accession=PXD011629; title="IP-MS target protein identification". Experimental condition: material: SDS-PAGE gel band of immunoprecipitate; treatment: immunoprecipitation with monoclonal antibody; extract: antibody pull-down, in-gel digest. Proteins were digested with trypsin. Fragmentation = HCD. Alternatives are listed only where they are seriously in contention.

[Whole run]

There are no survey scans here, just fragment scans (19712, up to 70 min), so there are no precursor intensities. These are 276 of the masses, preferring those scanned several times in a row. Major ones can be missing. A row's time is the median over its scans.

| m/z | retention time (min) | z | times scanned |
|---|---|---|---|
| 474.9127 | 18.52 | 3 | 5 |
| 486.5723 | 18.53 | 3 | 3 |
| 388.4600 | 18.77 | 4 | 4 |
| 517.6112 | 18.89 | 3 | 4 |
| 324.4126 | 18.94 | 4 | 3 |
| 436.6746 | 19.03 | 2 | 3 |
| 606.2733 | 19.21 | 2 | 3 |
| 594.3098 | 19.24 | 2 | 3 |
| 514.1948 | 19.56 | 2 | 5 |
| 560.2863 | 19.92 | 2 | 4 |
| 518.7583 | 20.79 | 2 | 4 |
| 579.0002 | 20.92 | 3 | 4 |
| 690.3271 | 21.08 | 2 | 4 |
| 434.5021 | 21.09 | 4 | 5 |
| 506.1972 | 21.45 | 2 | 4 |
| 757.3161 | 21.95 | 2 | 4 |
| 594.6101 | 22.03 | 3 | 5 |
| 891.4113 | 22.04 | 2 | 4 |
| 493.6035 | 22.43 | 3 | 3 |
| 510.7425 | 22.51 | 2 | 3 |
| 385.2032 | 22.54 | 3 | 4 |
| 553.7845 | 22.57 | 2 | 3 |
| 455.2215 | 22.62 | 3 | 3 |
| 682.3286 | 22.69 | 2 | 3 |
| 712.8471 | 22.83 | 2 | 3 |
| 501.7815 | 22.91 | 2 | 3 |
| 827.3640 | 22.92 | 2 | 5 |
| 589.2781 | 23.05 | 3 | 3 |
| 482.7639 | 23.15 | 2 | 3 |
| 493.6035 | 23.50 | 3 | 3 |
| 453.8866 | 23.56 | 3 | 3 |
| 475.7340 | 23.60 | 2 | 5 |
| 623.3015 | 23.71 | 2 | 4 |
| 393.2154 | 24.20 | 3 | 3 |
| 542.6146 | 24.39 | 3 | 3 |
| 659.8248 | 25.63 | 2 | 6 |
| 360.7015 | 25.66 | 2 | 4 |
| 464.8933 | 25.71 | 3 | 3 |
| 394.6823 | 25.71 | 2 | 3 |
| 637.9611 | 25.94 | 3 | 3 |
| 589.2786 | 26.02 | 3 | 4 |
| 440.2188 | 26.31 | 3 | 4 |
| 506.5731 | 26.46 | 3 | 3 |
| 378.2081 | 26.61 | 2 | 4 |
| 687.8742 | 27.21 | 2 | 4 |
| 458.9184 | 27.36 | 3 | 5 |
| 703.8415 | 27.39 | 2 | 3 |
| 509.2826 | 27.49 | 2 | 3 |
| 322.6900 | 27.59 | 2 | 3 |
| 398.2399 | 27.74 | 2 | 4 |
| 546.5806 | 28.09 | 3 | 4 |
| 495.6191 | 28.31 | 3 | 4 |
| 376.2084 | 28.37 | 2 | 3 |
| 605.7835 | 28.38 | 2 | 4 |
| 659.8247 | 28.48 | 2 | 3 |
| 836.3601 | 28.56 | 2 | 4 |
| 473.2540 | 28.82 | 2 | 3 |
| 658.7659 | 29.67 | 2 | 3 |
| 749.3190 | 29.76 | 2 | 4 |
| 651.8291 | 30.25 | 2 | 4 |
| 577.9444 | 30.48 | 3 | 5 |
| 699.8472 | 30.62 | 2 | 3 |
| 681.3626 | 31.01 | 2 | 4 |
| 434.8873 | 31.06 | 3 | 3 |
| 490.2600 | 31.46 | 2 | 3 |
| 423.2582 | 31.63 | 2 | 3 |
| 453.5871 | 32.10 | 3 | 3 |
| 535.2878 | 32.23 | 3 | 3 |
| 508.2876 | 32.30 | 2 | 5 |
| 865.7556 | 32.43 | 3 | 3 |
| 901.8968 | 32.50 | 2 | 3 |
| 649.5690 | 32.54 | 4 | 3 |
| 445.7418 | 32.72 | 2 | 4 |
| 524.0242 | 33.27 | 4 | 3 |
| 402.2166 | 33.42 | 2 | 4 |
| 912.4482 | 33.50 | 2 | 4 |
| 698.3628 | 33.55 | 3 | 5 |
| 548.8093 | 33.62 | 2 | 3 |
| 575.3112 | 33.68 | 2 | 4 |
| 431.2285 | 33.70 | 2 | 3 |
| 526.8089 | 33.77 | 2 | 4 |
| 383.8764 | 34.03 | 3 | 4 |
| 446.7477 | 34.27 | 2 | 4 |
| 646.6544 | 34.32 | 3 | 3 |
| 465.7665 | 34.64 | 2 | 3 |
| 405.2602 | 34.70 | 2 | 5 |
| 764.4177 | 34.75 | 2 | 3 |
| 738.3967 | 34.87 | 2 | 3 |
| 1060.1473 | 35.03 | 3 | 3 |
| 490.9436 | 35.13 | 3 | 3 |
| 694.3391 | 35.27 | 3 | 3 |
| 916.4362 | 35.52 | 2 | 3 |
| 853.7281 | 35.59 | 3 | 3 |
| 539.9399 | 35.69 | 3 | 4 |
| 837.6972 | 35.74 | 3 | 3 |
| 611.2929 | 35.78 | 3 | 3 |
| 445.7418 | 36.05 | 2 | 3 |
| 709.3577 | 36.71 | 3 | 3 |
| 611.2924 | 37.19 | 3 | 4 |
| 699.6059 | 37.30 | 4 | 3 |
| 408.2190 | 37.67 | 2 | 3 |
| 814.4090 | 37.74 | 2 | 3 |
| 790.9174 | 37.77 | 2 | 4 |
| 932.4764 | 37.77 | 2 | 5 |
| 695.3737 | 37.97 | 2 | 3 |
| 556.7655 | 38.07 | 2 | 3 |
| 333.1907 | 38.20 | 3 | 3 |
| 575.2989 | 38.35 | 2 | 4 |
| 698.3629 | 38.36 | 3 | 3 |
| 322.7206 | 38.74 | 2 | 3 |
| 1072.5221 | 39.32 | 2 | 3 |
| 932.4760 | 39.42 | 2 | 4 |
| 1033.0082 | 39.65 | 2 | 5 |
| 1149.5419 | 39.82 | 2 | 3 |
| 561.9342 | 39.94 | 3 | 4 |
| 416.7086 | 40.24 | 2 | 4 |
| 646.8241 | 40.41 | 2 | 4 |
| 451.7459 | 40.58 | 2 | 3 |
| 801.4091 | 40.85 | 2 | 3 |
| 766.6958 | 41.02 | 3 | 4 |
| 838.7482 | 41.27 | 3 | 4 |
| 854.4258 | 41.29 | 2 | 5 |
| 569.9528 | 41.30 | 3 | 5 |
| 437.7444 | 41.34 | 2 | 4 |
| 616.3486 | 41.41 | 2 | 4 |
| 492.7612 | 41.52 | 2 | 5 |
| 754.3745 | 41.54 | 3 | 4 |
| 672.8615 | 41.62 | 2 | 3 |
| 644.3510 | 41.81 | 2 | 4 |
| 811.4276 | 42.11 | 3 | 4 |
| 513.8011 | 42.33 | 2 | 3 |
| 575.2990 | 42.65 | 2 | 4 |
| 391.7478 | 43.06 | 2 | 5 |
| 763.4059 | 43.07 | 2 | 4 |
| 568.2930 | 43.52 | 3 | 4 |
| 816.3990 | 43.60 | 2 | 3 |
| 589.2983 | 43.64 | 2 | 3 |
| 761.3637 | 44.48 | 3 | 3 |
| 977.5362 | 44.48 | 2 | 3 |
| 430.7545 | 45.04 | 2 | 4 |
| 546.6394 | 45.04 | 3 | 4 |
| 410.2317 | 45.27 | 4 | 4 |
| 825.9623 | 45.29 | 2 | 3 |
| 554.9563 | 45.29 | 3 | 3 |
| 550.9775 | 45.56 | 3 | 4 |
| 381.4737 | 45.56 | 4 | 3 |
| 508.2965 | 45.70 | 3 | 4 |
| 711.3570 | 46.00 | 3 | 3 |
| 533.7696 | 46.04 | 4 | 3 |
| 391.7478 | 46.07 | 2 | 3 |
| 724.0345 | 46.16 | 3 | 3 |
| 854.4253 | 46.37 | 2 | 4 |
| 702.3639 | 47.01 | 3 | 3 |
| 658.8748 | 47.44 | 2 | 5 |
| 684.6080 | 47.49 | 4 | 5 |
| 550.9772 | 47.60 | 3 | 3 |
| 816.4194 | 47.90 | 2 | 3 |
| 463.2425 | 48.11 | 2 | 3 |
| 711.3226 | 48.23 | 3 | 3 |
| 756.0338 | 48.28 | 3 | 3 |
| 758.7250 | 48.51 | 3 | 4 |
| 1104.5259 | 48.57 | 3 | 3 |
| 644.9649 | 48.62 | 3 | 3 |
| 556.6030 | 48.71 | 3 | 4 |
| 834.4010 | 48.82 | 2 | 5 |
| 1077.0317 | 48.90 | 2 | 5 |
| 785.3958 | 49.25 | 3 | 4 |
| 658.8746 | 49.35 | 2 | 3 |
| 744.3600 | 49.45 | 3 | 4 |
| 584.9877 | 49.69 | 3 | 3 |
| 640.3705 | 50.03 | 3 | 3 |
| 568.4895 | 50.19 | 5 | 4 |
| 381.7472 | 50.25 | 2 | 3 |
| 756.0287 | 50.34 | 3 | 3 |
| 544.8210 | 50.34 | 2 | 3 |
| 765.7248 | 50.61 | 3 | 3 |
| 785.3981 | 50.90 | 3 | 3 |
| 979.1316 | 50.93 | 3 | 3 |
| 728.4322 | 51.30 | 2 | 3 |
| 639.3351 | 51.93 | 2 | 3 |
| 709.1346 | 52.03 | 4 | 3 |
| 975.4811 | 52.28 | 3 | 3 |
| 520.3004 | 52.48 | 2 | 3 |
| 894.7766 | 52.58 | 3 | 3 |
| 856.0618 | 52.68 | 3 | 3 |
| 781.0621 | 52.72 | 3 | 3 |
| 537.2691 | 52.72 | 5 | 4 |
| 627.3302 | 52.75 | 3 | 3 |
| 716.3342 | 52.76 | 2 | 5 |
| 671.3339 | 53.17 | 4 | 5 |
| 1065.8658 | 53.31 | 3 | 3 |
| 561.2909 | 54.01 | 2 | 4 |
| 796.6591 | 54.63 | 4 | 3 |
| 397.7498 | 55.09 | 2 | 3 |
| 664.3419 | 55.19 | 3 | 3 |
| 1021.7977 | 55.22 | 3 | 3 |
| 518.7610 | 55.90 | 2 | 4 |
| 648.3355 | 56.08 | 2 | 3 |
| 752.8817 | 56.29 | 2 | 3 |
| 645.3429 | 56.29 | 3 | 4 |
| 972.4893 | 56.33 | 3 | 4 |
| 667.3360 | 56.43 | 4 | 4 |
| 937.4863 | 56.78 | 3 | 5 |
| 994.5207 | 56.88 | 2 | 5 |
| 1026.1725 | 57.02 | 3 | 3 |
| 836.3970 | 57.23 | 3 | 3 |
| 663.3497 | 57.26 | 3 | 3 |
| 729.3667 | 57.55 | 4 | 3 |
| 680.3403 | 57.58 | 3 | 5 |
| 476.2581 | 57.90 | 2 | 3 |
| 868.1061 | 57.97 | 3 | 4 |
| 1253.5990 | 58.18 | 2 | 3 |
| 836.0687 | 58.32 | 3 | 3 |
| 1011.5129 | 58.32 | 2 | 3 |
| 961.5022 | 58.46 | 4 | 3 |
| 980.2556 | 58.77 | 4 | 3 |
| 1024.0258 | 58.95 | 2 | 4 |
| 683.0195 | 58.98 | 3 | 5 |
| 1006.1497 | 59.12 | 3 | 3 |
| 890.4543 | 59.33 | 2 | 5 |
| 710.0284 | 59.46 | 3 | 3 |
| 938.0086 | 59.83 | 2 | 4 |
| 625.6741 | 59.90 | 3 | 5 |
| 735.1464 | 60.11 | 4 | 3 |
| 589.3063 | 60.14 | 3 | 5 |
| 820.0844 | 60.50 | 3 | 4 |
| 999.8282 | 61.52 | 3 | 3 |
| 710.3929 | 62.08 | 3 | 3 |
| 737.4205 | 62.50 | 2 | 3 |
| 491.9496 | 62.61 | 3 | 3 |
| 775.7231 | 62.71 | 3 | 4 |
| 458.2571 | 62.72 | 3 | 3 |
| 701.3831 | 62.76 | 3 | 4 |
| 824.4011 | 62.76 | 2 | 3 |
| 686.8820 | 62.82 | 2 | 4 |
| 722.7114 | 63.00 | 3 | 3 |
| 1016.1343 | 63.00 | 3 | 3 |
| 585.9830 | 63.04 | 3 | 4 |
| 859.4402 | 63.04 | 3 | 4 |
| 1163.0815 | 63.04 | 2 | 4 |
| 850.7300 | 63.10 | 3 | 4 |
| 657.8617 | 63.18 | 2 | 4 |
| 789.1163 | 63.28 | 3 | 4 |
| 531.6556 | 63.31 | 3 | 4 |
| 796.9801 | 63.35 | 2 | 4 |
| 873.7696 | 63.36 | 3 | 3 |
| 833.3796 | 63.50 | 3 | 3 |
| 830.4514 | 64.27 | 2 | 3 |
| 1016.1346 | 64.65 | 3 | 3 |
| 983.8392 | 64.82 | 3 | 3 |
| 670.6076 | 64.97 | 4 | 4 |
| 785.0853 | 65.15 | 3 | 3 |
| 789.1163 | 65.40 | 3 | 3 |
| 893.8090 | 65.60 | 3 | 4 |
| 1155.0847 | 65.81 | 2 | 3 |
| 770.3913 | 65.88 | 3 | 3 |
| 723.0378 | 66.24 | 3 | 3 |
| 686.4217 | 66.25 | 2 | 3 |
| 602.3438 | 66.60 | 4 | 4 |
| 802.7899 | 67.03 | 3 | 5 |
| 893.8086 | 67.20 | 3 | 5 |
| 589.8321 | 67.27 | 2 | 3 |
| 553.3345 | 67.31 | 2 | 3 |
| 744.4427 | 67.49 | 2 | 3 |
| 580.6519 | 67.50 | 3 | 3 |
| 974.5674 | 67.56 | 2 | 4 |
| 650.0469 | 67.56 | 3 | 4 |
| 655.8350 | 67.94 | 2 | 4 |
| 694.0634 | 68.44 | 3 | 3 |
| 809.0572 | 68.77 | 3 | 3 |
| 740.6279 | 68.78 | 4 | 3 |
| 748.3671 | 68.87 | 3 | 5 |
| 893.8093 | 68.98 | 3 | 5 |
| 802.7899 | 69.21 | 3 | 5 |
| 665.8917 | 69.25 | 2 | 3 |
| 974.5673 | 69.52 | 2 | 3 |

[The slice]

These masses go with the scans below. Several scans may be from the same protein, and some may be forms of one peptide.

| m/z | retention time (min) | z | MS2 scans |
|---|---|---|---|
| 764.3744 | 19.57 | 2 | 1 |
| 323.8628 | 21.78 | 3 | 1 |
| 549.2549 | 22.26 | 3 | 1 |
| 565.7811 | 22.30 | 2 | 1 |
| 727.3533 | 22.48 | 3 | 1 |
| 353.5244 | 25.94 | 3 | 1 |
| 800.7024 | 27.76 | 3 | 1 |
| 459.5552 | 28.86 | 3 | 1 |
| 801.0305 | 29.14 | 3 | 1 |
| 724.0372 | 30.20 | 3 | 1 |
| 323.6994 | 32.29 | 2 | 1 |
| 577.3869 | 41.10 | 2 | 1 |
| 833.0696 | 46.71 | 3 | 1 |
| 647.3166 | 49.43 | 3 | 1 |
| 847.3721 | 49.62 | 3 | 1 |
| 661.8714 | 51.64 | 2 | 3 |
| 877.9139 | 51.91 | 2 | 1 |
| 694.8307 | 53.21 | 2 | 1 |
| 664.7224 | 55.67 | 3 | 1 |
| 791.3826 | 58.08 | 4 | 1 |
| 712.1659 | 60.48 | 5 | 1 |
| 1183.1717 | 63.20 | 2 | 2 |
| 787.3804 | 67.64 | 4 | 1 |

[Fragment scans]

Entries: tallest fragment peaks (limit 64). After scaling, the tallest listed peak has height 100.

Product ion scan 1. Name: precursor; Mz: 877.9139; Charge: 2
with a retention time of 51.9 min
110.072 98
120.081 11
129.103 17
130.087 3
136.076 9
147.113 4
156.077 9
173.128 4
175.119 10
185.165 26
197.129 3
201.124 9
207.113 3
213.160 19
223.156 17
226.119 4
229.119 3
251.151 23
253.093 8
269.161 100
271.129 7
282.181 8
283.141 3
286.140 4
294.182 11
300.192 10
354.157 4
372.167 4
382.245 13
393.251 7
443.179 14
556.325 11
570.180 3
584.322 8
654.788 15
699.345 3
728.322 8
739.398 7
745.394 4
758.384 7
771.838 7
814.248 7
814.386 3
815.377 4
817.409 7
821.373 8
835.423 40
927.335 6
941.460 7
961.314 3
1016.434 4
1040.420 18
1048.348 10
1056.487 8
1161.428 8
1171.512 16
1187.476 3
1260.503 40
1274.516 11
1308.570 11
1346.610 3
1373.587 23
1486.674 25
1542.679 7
Ion assignments: 269.161 y2; 382.245 y3; 739.398 y6; 941.460 y8; 1056.487 y9; 1171.512 y10; 1308.570 y11; 654.788 y11++; 728.322 y12++; 1542.679 y13; 771.838 y13++; 821.373 y14++; 213.160 b2; 300.192 b3; 584.322 b5; 699.345 b6; 1016.434 b9; 1260.503 b11; 1373.587 b12; 1486.674 b13; 251.151 y2-H2O; 282.181 b3-H2O; 185.165 a2; 556.325 a5; 201.124 int DL-CO; 229.119 int DL; 253.093 int HD; 354.157 int SFH-H2O; 372.167 int SFH; 110.072 immonium H; 120.081 immonium F
Putative peptide: LVSFHDDSDEDLLHI [99%]

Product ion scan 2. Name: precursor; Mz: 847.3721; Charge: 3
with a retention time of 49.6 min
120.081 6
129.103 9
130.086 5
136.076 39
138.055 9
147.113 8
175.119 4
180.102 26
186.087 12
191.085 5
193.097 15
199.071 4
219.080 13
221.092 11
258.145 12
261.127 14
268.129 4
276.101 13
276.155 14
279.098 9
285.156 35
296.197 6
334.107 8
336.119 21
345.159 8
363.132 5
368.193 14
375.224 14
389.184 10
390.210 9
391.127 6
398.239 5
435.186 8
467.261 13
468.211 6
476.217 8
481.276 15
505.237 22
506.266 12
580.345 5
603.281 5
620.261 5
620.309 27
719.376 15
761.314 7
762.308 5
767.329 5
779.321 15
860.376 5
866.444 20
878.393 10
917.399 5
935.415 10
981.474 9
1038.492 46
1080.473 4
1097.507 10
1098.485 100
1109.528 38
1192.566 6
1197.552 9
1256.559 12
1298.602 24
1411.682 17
Ion assignments: 147.113 y1; 276.155 y2; 375.224 y3; 506.266 y4; 620.309 y5; 719.376 y6; 866.444 y7; 981.474 y8; 1038.492 y9; 1109.528 y10; 1256.559 y11; 261.127 b2; 389.184 b3; 476.217 b4; 779.321 b7; 878.393 b8; 935.415 b9; 1098.485 b10; 129.103 y1-H2O; 130.086 y1-NH3; 258.145 y2-H2O; 603.281 y5-NH3; 1192.566 y11-CH4SO; 761.314 b7-H2O; 860.376 b8-H2O; 917.399 b9-H2O; 1080.473 b10-H2O; 191.085 int AM[Oxidation]-CO; 193.097 int GY-CO; 219.080 int AM[Oxidation]; 221.092 int GY; 276.101 int M[Oxidation]Q; 279.098 int YD; 334.107 int DAM[Oxidation]; 336.119 int GYD; 345.159 int VNM; 363.132 int M[Oxidation]QS; 391.127 int M[Oxidation]AGD; 435.186 int VGYD; 120.081 immonium F; 136.076 immonium Y
Putative peptide: IM[Oxidation]QSSSEVGYDAM[Oxidation]AGDFVNMVEK [99%]
Probably mixed in: NAVITVPAYFNDSQR, 2+, precursor 847.93. Ions: 175.119 y1; 186.087 b2; 285.156 b3; 390.210 y3; 398.239 b4; 505.237 y4; 1097.507 y9

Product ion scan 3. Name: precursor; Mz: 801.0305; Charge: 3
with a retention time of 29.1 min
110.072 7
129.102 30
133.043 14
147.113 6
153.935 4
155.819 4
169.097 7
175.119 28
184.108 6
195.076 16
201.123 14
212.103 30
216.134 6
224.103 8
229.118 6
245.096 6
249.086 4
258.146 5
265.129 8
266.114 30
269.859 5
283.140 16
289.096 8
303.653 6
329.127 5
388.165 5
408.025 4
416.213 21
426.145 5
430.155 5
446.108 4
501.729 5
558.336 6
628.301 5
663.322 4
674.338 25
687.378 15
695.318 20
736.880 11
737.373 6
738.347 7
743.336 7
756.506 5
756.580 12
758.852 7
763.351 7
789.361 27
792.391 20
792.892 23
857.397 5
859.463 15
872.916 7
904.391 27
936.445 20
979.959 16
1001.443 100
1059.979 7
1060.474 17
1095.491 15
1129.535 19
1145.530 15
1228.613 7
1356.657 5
Ion assignments: 175.119 y1; 674.338 y5; 789.361 y6; 904.391 y7; 1001.443 y8; 1129.535 y9; 1228.613 y10; 1356.657 y11; 758.852 y12++; 936.445 y16++; 979.959 y17++; 1059.979 y18++; 1095.491 y19++; 212.103 b2; 283.140 b3; 195.076 b2-NH3; 265.129 b3-H2O; 266.114 b3-NH3; 426.145 b4-NH3; 184.108 a2; 169.097 int PA; 289.096 int C[Carbamidomethyl]Q; 329.127 int PAC[Carbamidomethyl]; 388.165 int NIC[Carbamidomethyl]; 110.072 immonium H; 133.043 immonium C(cam)
Putative peptide: NPAC[Carbamidomethyl]SGANIC[Carbamidomethyl]QVKPN[Deamidated]DQHFSR [98%]

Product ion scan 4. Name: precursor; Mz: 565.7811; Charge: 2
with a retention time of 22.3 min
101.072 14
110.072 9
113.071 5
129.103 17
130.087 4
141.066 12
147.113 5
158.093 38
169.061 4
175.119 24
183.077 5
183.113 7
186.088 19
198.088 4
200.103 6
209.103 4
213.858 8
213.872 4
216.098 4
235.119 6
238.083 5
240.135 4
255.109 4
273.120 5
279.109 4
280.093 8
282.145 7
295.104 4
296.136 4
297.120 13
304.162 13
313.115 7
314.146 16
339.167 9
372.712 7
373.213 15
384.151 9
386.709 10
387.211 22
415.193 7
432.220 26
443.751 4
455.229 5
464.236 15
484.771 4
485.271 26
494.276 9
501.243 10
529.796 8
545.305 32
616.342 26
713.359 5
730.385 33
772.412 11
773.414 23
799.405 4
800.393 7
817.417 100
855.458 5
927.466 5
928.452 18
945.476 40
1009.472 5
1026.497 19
Ion assignments: 175.119 y1; 304.162 y2; 432.220 y3; 545.305 y4; 616.342 y5; 730.385 y6; 817.417 y7; 945.476 y8; 186.088 b2; 314.146 b3; 415.193 y3-NH3; 713.359 y6-NH3; 799.405 y7-H2O; 800.393 y7-NH3; 927.466 y8-H2O; 928.452 y8-NH3; 464.236 y8-H2O++; 169.061 b2-NH3; 296.136 b3-H2O; 297.120 b3-NH3; 384.151 b4-NH3; 158.093 a2; 198.088 int QS-H2O; 200.103 int AQ; 216.098 int QS; 255.109 int SNA-H2O; 273.120 int SNA; 101.072 immonium Q
Putative peptide: NAQSNALQER [99%]

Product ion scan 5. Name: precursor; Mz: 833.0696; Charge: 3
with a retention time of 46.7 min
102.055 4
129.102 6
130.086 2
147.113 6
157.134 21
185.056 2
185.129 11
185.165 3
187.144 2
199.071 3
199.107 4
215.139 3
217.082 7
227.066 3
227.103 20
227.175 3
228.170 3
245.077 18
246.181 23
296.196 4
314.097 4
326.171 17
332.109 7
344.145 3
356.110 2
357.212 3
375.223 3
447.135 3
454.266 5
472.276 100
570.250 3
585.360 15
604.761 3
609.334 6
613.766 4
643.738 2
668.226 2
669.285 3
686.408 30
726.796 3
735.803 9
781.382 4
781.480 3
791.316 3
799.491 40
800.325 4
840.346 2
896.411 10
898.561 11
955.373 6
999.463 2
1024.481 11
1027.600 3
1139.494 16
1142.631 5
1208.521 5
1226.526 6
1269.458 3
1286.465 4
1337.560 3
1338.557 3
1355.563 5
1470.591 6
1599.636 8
Ion assignments: 147.113 y1; 246.181 y2; 375.223 y3; 585.360 y5; 686.408 y6; 799.491 y7; 898.561 y8; 1027.600 y9; 1142.631 y10; 185.129 b2; 472.276 b5; 609.334 b6; 781.382 b8; 896.411 b9; 1139.494 b11; 570.250 b11++; 1226.526 b12; 613.766 b12++; 1355.563 b13; 1470.591 b14; 735.803 b14++; 1599.636 b15; 800.325 b15++; 129.102 y1-H2O; 130.086 y1-NH3; 228.170 y2-H2O; 357.212 y3-H2O; 781.480 y7-H2O; 454.266 b5-H2O; 1208.521 b12-H2O; 604.761 b12-H2O++; 1337.560 b13-H2O; 669.285 b13-H2O++; 726.796 b14-H2O++; 791.316 b15-H2O++; 157.134 a2; 187.144 int LT-CO; 199.071 int SE-H2O; 199.107 int PE-CO; 215.139 int LT; 217.082 int SE; 227.066 int ED-H2O; 227.103 int PE; 245.077 int ED; 314.097 int DSE-H2O; 326.171 int PEV; 332.109 int DSE; 344.145 int DEV; 447.135 int DSED; 102.055 immonium E; 1338.557 b13-H2O iso1
Putative peptide: ALSSLHGDDQDSEDEVLTIPEVK [99%]

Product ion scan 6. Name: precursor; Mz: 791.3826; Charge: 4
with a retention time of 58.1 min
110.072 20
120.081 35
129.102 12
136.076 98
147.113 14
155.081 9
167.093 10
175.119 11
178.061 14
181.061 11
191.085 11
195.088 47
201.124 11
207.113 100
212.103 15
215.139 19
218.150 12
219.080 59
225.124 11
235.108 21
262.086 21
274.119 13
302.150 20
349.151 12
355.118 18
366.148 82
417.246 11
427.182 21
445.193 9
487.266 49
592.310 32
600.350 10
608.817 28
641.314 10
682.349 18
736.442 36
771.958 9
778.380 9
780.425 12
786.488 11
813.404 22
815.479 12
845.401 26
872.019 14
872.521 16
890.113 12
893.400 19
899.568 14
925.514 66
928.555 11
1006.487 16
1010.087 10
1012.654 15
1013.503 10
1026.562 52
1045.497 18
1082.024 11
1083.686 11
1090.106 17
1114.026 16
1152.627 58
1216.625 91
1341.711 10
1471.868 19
Ion assignments: 147.113 y1; 218.150 y2; 592.310 y5; 845.401 y13++; 1045.497 y17++; 1114.026 y18++; 235.108 b2; 349.151 b3; 129.102 y1-H2O; 201.124 y2-NH3; 813.404 y13-CH4SO++; 1013.503 y17-CH4SO++; 1082.024 y18-CH4SO++; 207.113 a2; 110.072 immonium H; 120.081 immonium F; 136.076 immonium Y
Putative peptide: AYNM[Oxidation]VDIIHSVVDEREFFEIM[Oxidation]PNYAK [90%]

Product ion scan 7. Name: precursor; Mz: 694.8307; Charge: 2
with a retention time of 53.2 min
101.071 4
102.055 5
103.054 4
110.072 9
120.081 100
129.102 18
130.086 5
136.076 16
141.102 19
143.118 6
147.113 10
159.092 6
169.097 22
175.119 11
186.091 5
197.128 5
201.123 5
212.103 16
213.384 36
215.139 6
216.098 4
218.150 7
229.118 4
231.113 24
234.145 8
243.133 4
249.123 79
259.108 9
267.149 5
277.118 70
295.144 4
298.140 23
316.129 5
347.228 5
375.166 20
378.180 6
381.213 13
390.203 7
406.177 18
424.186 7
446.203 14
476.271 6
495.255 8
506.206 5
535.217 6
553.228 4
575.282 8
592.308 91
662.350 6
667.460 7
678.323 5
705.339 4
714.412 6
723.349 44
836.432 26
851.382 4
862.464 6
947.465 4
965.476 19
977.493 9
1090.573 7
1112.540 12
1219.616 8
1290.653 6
Compared with scan 6, the neutral mass is about 1773.85 Da lighter. Shared peaks include that scan's y1, y2 and y5.
Ion assignments: 147.113 y1; 218.150 y2; 381.213 y3; 495.255 y4; 592.308 y5; 723.349 y6; 836.432 y7; 965.476 y8; 1112.540 y9; 277.118 b2; 424.186 b3; 553.228 b4; 129.102 y1-H2O; 130.086 y1-NH3; 201.123 y2-NH3; 575.282 y5-NH3; 947.465 y8-H2O; 259.108 b2-H2O; 406.177 b3-H2O; 535.217 b4-H2O; 102.055 a1; 249.123 a2; 212.103 int PN; 215.139 int EI-CO; 243.133 int EI; 267.149 int FF-CO; 295.144 int FF; 375.166 int PNY; 390.203 int FEI; 446.203 int PNYA; 506.206 int MPNY; 120.081 immonium F; 136.076 immonium Y
Putative peptide: EFFEIMPNYAK [99%]

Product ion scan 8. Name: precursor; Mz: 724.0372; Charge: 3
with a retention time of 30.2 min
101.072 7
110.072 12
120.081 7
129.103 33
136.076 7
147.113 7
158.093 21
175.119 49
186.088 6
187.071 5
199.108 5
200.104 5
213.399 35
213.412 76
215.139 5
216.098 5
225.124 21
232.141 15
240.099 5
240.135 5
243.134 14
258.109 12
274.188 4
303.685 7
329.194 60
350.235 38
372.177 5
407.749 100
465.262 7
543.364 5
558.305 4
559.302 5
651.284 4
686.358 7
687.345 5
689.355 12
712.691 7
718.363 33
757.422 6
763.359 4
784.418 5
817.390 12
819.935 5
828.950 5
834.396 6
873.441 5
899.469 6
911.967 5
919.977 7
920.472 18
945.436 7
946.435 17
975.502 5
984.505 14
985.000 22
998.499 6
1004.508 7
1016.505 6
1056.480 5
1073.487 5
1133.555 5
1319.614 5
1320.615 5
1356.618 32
Ion assignments: 175.119 y1; 274.188 y2; 543.364 y5; 350.235 y6++; 407.749 y7++; 465.262 y8++; 186.088 b2; 1356.618 b12; 998.499 b18++; 784.418 y13-NH3++; 819.935 y14-NH3++; 919.977 y16-H2O++; 920.472 y16-NH3++; 984.505 y17-NH3++; 158.093 a2; 718.363 precursor-NH3+++; 101.072 immonium Q; 985.000 y17-NH3++ iso1
Putative peptide: NAQSNALQEREDDRVGLVR [90%]

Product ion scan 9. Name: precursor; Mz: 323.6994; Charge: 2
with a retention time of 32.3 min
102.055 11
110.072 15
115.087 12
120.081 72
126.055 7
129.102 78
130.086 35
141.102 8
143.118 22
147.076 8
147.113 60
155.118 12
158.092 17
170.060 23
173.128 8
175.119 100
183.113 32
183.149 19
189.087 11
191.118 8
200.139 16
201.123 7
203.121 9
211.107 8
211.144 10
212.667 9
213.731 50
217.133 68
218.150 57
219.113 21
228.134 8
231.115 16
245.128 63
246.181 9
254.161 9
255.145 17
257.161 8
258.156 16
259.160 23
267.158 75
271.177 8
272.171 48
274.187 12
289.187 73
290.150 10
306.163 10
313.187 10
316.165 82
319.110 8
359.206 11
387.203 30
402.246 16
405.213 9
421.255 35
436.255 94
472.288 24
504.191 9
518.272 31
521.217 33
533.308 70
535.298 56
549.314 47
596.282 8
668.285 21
Ion assignments: none made
Putative peptide: none found

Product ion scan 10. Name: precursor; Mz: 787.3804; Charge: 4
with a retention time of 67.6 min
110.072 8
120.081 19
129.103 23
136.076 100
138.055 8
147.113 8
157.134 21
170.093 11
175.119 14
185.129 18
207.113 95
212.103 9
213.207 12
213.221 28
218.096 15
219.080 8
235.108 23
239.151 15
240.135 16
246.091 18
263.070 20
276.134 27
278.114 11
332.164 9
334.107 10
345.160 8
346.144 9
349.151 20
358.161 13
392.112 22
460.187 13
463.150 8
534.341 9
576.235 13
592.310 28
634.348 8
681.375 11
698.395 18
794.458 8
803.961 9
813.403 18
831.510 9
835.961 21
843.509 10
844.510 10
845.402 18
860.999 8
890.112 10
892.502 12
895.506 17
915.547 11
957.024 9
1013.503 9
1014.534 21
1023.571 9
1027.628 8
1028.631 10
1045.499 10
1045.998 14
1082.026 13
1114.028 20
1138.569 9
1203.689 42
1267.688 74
Compared with scan 6, this peptide measures about 16.01 Da lighter. Recurring here: scan 6's b2, b3, y1, y5, y13++, y17++ and y18++.
Ion assignments: 147.113 y1; 592.310 y5; 845.402 y13++; 1045.499 y17++; 1114.028 y18++; 235.108 b2; 349.151 b3; 129.103 y1-H2O; 813.403 y13-CH4SO++; 1013.503 y17-CH4SO++; 1082.026 y18-CH4SO++; 207.113 a2; 345.160 int NMV; 346.144 int MVD; 460.187 int NMVD; 110.072 immonium H; 120.081 immonium F; 136.076 immonium Y; 1045.998 y17++ iso1
Putative peptide: AYNMVDIIHSVVDEREFFEIM[Oxidation]PNYAK [90%]

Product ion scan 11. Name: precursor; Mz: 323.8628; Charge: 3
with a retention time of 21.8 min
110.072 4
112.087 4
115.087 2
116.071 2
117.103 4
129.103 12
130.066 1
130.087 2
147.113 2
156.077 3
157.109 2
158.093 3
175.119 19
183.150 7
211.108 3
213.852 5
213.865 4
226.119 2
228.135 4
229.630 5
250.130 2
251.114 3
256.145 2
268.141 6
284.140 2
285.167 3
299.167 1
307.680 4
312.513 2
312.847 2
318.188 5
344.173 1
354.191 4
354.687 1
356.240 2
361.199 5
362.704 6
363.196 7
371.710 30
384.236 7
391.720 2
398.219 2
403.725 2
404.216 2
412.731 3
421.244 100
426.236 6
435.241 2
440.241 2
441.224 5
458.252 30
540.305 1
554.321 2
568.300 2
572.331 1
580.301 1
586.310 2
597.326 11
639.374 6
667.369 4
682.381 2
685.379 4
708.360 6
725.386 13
Ion assignments: 175.119 y1; 361.199 y2; 458.252 y3; 229.630 y3++; 307.680 y4++; 371.710 y5++; 421.244 y6++; 157.109 y1-H2O; 158.093 y1-NH3; 344.173 y2-NH3; 440.241 y3-H2O; 441.224 y3-NH3; 597.326 y4-NH3; 299.167 y4-NH3++; 725.386 y5-NH3; 363.196 y5-NH3++; 412.731 y6-NH3++; 318.188 precursor-NH3+++; 228.135 int VQ; 256.145 int PW-CO; 284.140 int PW; 285.167 int QR; 384.236 int VQR; 568.300 int QRPW; 112.087 immonium R-NH3
Putative peptide: KVQRPWR [99%]

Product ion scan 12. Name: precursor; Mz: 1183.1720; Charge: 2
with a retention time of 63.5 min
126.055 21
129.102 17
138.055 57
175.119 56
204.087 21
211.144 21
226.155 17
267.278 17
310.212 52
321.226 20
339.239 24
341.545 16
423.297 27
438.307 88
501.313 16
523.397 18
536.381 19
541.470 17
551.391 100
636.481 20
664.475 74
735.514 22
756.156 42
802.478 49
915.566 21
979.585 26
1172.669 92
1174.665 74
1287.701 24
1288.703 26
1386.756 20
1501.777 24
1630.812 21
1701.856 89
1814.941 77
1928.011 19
Ion assignments: 175.119 y1; 501.313 y4; 802.478 y7; 915.566 y8; 1172.669 y11; 1287.701 y12; 1386.756 y13; 1501.777 y14; 1630.812 y15; 1701.856 y16; 1814.941 y17; 1928.011 y18; 226.155 b2; 339.239 b3; 438.307 b4; 551.391 b5; 664.475 b6; 735.514 b7; 979.585 b9; 321.226 b3-H2O; 523.397 a5; 636.481 a6; 1174.665 precursor-NH3++; 211.144 int PL; 310.212 int PLV; 423.297 int PLVI; 536.381 int PLVII; 1288.703 y12 iso1
Putative peptide: KPLVIIAEDVDGEALSTLVLNR [99%]

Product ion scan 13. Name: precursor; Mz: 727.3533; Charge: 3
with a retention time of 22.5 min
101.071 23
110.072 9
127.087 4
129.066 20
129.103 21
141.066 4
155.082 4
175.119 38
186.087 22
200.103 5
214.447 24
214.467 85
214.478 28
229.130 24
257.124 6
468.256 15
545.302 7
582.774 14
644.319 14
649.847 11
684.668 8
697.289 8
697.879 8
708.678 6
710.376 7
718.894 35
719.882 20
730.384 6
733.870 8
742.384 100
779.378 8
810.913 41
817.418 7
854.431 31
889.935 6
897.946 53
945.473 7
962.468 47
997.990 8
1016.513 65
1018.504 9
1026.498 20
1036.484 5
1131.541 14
Compared with scan 4, the neutral mass is about 1049.49 Da heavier. Shared peaks include that scan's y1, y4, y6, y7 and y8.
Ion assignments: 175.119 y1; 545.302 y4; 730.384 y6; 817.418 y7; 945.473 y8; 1016.513 y9; 1131.541 y10; 644.319 y11++; 742.384 y13++; 810.913 y14++; 854.431 y15++; 897.946 y16++; 962.468 y17++; 997.990 y18++; 1026.498 y19++; 684.668 y19+++; 129.066 b2; 186.087 b3; 257.124 b4; 697.289 b8; 582.774 b12++; 733.870 y13-NH3++; 101.071 a2; 229.130 a4; 200.103 int AQ; 468.256 int PVRN[Deamidated]; 110.072 immonium H
Putative peptide: GAGAESSHPVRN[Deamidated]AQSNALQER [99%]

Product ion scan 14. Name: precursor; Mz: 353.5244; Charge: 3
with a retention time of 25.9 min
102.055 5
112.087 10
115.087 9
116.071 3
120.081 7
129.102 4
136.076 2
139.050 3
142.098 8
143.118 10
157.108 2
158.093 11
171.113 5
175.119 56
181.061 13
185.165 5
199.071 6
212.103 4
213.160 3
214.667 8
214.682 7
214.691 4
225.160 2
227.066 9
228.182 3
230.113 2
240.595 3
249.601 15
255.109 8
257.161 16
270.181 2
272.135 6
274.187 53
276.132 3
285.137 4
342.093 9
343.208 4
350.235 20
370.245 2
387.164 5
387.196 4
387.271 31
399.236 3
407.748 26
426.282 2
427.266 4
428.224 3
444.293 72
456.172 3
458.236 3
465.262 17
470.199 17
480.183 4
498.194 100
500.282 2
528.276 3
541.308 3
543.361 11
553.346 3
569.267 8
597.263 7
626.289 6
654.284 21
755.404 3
Relative to scan 8, this peptide measures about 1111.54 Da lighter. The peaks in common include scan 8's y1, y2, y5, y6++, y7++ and y8++.
Ion assignments: 175.119 y1; 274.187 y2; 387.271 y3; 444.293 y4; 543.361 y5; 350.235 y6++; 407.748 y7++; 465.262 y8++; 157.108 y1-H2O; 158.093 y1-NH3; 257.161 y2-NH3; 370.245 y3-NH3; 426.282 y4-H2O; 427.266 y4-NH3; 399.236 y7-NH3++; 227.066 b2-H2O; 342.093 b3-H2O; 498.194 b4-H2O; 249.601 b4-H2O++; 597.263 b5-H2O; 654.284 b6-H2O; 102.055 a1; 143.118 int GL-CO; 171.113 int GL; 185.165 int LV-CO; 213.160 int LV; 270.181 int VGL; 272.135 int DR; 387.164 int DDR; 428.224 int DRVG; 112.087 immonium R-NH3
Putative peptide: EDDRVGLVR [99%]

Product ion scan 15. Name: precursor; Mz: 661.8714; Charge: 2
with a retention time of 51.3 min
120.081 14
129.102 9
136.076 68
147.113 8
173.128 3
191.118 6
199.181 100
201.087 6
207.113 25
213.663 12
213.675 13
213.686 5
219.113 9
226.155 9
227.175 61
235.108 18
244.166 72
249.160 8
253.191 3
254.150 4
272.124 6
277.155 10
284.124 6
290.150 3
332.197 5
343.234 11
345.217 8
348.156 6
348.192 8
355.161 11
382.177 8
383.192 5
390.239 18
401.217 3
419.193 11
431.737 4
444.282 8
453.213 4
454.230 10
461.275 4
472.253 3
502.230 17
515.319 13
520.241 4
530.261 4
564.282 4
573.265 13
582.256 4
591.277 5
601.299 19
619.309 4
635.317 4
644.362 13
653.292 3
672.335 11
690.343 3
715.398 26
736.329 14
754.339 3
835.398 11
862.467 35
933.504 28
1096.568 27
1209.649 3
Ion assignments: 147.113 y1; 244.166 y2; 343.234 y3; 444.282 y4; 515.319 y5; 644.362 y6; 715.398 y7; 862.467 y8; 431.737 y8++; 933.504 y9; 1096.568 y10; 1209.649 y11; 227.175 b2; 390.239 b3; 461.275 b4; 129.102 y1-H2O; 226.155 y2-H2O; 199.181 a2; 191.118 int AF-CO; 201.087 int AE; 207.113 int YA-CO; 219.113 int AF; 235.108 int YA; 249.160 int LY-CO; 272.124 int AEA; 277.155 int LY; 290.150 int AFA; 348.156 int FAE; 348.192 int LYA; 382.177 int YAF; 419.193 int AFAE; 453.213 int YAFA; 120.081 immonium F; 136.076 immonium Y
Putative peptide: LLYAFAEATVPK [99%]

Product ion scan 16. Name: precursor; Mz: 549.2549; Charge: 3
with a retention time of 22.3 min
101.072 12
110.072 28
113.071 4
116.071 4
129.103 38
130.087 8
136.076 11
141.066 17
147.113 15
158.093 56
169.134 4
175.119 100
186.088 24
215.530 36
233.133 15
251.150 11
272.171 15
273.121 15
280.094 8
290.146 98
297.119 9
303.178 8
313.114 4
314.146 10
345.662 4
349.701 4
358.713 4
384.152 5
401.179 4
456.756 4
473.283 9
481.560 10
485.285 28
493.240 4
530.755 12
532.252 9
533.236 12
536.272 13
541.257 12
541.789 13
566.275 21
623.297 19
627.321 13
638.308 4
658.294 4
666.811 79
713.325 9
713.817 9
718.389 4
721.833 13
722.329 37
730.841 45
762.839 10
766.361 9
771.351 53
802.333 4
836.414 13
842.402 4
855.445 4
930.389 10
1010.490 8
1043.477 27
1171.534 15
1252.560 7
Compared with scan 4, this peptide measures about 515.20 Da heavier. Shared peaks include scan 4's b2, b3 and y1.
Ion assignments: 175.119 y1; 290.146 y2; 345.662 y5++; 530.755 y8++; 566.275 y9++; 623.297 y10++; 666.811 y11++; 730.841 y12++; 766.361 y13++; 186.088 b2; 314.146 b3; 401.179 b4; 273.121 y2-NH3; 802.333 y6-NH3; 930.389 y7-NH3; 1043.477 y8-NH3; 658.294 y11-NH3++; 721.833 y12-H2O++; 722.329 y12-NH3++; 297.119 b3-NH3; 384.152 b4-NH3; 158.093 a2; 101.072 immonium Q
Putative peptide: NAQSNALQEREDDR [99%]

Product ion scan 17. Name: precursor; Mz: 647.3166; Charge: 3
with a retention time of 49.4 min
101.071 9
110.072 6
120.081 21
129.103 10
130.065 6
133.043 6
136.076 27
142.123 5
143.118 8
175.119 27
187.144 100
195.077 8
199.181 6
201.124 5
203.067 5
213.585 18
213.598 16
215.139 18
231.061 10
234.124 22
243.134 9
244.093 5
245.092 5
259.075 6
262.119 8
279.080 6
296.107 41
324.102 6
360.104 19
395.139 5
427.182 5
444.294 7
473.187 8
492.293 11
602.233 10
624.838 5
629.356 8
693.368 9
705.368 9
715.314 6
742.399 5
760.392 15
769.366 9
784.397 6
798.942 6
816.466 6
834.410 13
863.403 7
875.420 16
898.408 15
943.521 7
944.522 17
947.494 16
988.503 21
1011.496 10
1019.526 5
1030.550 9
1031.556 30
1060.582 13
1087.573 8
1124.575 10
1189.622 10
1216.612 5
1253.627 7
Ion assignments: 175.119 y1; 769.366 y6; 898.408 y7; 1011.496 y8; 1124.575 y9; 1253.627 y10; 863.403 y14++; 215.139 b2; 705.368 y6-CH4SO; 834.410 y7-CH4SO; 947.494 y8-CH4SO; 1060.582 y9-CH4SO; 1189.622 y10-CH4SO; 427.182 b4-H2O; 187.144 a2; 360.104 int N[Deamidated]DE; 473.187 int LN[Deamidated]DE; 120.081 immonium F
Putative peptide: TLN[Deamidated]DELEIIEGM[Oxidation]KFDR [85%]

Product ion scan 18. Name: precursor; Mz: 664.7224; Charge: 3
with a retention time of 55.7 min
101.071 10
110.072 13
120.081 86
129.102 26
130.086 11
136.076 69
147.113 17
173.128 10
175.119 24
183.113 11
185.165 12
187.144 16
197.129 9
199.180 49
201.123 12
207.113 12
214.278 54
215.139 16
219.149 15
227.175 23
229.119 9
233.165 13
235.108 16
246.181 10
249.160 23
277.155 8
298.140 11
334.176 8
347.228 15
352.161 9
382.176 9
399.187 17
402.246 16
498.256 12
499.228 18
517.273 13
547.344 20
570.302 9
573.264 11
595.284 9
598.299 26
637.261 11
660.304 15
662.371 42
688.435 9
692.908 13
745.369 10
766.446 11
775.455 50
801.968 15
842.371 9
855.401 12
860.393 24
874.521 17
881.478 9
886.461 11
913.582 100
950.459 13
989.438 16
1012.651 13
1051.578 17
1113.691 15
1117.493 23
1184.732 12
Against scan 15, this peptide measures about 669.42 Da heavier. Recurring here: scan 15's b2. Moved by the same mass, divided by the ion's charge: scan 15's y2 to 913.582 (y8 here), y3 to 1012.651 (y9 here), y4 to 1113.691 (y10 here), y5 to 1184.732 (y11 here), y8++ to 766.446 (y14++ here).
Ion assignments: 175.119 y1; 688.435 y6; 913.582 y8; 1012.651 y9; 1113.691 y10; 1184.732 y11; 692.908 y13++; 766.446 y14++; 801.968 y15++; 227.175 b2; 199.180 a2; 382.176 int YAF; 120.081 immonium F; 136.076 immonium Y
Putative peptide: LLYAFAEATVPKVTVITR [99%]
Probably mixed in: FVDHVFDEQVIDSLTVK, 3+, precursor 664.34. Ions: 147.113 y1; 246.181 y2; 347.228 y3; 499.228 b4; 547.344 y5; 598.299 b5; 662.371 y6; 745.369 b6; 775.455 y7; 860.393 b7; 874.521 y8; 989.438 b8; 1117.493 b9

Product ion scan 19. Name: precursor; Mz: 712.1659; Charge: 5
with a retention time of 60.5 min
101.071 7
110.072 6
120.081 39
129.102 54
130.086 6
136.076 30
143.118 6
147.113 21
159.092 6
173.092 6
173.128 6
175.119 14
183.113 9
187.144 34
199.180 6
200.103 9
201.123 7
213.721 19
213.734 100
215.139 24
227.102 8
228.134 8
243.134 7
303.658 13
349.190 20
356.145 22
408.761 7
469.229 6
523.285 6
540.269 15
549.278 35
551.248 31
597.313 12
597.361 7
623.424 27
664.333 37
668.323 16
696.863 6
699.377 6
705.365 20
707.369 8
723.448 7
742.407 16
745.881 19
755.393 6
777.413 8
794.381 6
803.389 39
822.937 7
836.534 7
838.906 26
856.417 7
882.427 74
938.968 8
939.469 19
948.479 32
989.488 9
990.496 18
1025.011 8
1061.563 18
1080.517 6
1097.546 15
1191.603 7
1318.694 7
Ion assignments: 147.113 y1; 349.190 y3; 551.248 y5; 664.333 y6; 777.413 y7; 948.479 y9; 1061.563 y10; 1318.694 y12; 745.881 y14++; 803.389 y15++; 838.906 y16++; 882.427 y17++; 938.968 y18++; 989.488 y19++; 1025.011 y20++; 742.407 b7; 1097.546 b10; 549.278 b10++; 705.365 b13++; 129.102 y1-H2O; 130.086 y1-NH3; 794.381 y15-H2O++; 523.285 b5-NH3; 1080.517 b10-NH3; 540.269 b10-H2O++; 101.071 a1; 173.092 int AT; 173.128 int VT-CO; 183.113 int VT-H2O; 187.144 int TI-CO; 200.103 int AQ; 201.123 int VT; 215.139 int TI; 227.102 int PE; 228.134 int QV; 243.134 int EI; 356.145 int PEE; 469.229 int PEEI; 668.323 int PEEIAQ; 939.469 y18++ iso1
Putative peptide: QSKPVTTPEEIAQVATISAN[Deamidated]GDKEIGNIISDAMK [98%]

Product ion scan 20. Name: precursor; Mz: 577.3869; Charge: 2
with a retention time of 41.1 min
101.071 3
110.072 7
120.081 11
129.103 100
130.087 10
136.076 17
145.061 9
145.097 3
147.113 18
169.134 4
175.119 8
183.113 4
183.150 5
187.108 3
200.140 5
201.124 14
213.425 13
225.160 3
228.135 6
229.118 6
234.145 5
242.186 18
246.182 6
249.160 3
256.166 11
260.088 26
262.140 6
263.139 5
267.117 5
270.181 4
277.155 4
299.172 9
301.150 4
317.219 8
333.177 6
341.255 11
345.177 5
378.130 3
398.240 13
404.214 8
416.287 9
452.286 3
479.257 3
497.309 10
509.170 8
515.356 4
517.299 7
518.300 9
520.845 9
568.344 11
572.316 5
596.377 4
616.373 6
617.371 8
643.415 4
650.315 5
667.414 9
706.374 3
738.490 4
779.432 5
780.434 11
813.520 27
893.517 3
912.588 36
Ion assignments: 147.113 y1; 246.182 y2; 317.219 y3; 416.287 y4; 515.356 y5; 643.415 y6; 813.520 y8; 912.588 y9; 520.845 y10++; 242.186 b2; 341.255 b3; 738.490 b7; 129.103 y1-H2O; 130.087 y1-NH3; 225.160 b2-NH3; 270.181 int VGL; 299.172 int GLQ; 398.240 int VGLQ; 101.071 immonium Q
Putative peptide: LKVGLQVVAVK [99%]

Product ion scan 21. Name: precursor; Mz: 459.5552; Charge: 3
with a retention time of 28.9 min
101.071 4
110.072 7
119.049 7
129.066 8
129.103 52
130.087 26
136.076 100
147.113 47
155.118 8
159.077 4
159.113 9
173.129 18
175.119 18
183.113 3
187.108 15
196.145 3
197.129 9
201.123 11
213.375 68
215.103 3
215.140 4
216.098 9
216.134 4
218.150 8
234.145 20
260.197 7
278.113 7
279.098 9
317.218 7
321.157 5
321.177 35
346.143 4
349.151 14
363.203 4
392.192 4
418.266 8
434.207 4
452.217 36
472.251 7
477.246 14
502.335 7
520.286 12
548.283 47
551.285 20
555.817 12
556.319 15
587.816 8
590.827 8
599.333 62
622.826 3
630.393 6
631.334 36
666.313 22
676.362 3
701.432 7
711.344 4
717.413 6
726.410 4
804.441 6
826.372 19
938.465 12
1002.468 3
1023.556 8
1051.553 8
Ion assignments: 147.113 y1; 234.145 y2; 321.177 y3; 452.217 y4; 551.285 y5; 666.313 y6; 363.203 b3; 477.246 b5; 548.283 b6; 711.344 b7; 826.372 b8; 129.103 y1-H2O; 130.087 y1-NH3; 216.134 y2-H2O; 434.207 y4-H2O; 183.113 b2-NH3; 520.286 a6; 101.071 int GA-CO; 129.066 int GA; 187.108 int DV-CO; 215.103 int DV; 278.113 int YGG; 279.098 int YD; 346.143 int DVM; 349.151 int AYGG; 136.076 immonium Y
Putative peptide: KAYGGAYDVMSSK [99%]

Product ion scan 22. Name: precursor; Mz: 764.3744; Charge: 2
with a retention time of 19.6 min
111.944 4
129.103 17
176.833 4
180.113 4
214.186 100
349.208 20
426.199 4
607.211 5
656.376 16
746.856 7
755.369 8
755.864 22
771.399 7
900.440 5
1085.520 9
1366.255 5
Ion assignments: 349.208 y3; 656.376 y6; 771.399 y7; 900.440 y8; 1085.520 y10; 129.103 y1-H2O; 426.199 b4-NH3; 755.369 precursor-H2O++; 755.864 precursor-NH3++
Putative peptide: QGKEGQEN[Deamidated]GHITTK [90%]

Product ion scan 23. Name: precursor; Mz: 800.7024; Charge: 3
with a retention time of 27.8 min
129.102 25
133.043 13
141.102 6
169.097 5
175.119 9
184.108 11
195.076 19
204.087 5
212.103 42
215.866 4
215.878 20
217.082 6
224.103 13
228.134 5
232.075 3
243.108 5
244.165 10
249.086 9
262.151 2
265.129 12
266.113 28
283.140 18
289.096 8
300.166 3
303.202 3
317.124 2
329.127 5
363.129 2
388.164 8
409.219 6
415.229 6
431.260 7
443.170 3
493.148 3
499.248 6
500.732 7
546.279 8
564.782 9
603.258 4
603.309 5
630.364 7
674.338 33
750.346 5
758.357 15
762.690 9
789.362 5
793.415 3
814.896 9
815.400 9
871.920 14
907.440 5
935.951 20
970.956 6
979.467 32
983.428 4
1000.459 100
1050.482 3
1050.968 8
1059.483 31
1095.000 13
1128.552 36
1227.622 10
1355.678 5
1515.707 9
Relative to scan 3, the neutral mass is about 0.98 Da lighter. Recurring here: scan 3's b2, b3, y1, y5 and y6. Shifted by that mass, divided by the ion's charge: that scan's y8 to 1000.459, y9 to 1128.552, y10 to 1227.622, y11 to 1355.678, y12++ to 758.357.
Ion assignments: 175.119 y1; 262.151 y2; 409.219 y3; 546.279 y4; 674.338 y5; 789.362 y6; 1000.459 y8; 500.732 y8++; 1128.552 y9; 564.782 y9++; 1227.622 y10; 1355.678 y11; 1515.707 y12; 758.357 y12++; 814.896 y13++; 871.920 y14++; 907.440 y15++; 935.951 y16++; 979.467 y17++; 1059.483 y18++; 1095.000 y19++; 762.690 y20+++; 212.103 b2; 283.140 b3; 443.170 b4; 983.428 y8-NH3; 970.956 y17-NH3++; 1050.482 y18-H2O++; 1050.968 y18-NH3++; 195.076 b2-NH3; 265.129 b3-H2O; 266.113 b3-NH3; 184.108 a2; 141.102 int PA-CO; 169.097 int PA; 228.134 int NI; 232.075 int AC[Carbamidomethyl]; 243.108 int GAN; 289.096 int C[Carbamidomethyl]Q; 329.127 int PAC[Carbamidomethyl]; 388.164 int NIC[Carbamidomethyl]; 133.043 immonium C(cam); 815.400 y13++ iso1
Putative peptide: NPAC[Carbamidomethyl]SGANIC[Carbamidomethyl]QVKPNDQHFSR [99%]

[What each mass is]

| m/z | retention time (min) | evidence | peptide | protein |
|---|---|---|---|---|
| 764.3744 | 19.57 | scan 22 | QGKEGQEN[Deamidated]GHITTK | IGF2R |
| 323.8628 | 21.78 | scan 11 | KVQRPWR | PCCB |
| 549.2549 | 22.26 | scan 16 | NAQSNALQEREDDR | IGF2R |
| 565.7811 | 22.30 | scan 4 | NAQSNALQER | IGF2R |
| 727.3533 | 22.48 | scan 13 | GAGAESSHPVRN[Deamidated]AQSNALQER | IGF2R |
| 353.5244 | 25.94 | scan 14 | EDDRVGLVR | IGF2R |
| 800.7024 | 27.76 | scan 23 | NPAC[Carbamidomethyl]SGANIC[Carbamidomethyl]QVKPNDQHFSR | IGF2R |
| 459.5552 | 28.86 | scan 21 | KAYGGAYDVMSSK | PCCB |
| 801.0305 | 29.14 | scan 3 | NPAC[Carbamidomethyl]SGANIC[Carbamidomethyl]QVKPN[Deamidated]DQHFSR | IGF2R |
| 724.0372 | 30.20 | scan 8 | NAQSNALQEREDDRVGLVR | IGF2R |
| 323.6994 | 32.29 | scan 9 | unlabelled | - |
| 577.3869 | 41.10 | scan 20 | LKVGLQVVAVK | HSPD1 |
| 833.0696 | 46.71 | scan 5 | ALSSLHGDDQDSEDEVLTIPEVK | IGF2R |
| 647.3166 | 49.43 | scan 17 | TLN[Deamidated]DELEIIEGM[Oxidation]KFDR | HSPD1 |
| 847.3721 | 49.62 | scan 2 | IM[Oxidation]QSSSEVGYDAM[Oxidation]AGDFVNMVEK | HSPD1 |
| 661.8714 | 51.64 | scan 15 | LLYAFAEATVPK | PCCB |
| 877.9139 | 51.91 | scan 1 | LVSFHDDSDEDLLHI | IGF2R |
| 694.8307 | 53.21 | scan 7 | EFFEIMPNYAK | PCCB |
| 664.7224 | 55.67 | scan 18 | LLYAFAEATVPKVTVITR | PCCB |
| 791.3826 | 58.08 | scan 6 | AYNM[Oxidation]VDIIHSVVDEREFFEIM[Oxidation]PNYAK | PCCB |
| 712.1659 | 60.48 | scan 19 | QSKPVTTPEEIAQVATISAN[Deamidated]GDKEIGNIISDAMK | HSPD1 |
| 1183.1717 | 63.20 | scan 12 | KPLVIIAEDVDGEALSTLVLNR | HSPD1 |
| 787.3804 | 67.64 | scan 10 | AYNMVDIIHSVVDEREFFEIM[Oxidation]PNYAK | PCCB |

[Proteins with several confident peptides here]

- Scans 1, 3, 4, 5, 8, 13, 14, 16, 22 and 23: 9 peptides of Cation-independent mannose-6-phosphate receptor (IGF2R, P11717, Homo sapiens). These scans cover residues 2185-2205, 2381-2394, 2398-2420, 2426-2455 and 2477-2491 of its 2491 residues.
- Scans 2, 12, 17, 19 and 20: 5 peptides of 60 kDa heat shock protein, mitochondrial (HSPD1, P10809, Homo sapiens). These scans cover residues 158-191, 206-221, 269-301 and 494-516 of its 573 residues.
- Scans 6, 7, 10, 11, 15, 18 and 21: 6 peptides of Propionyl-CoA carboxylase beta chain, mitochondrial (PCCB, P05166, Homo sapiens). These scans cover residues 313-338, 415-445 and 526-532 of its 539 residues.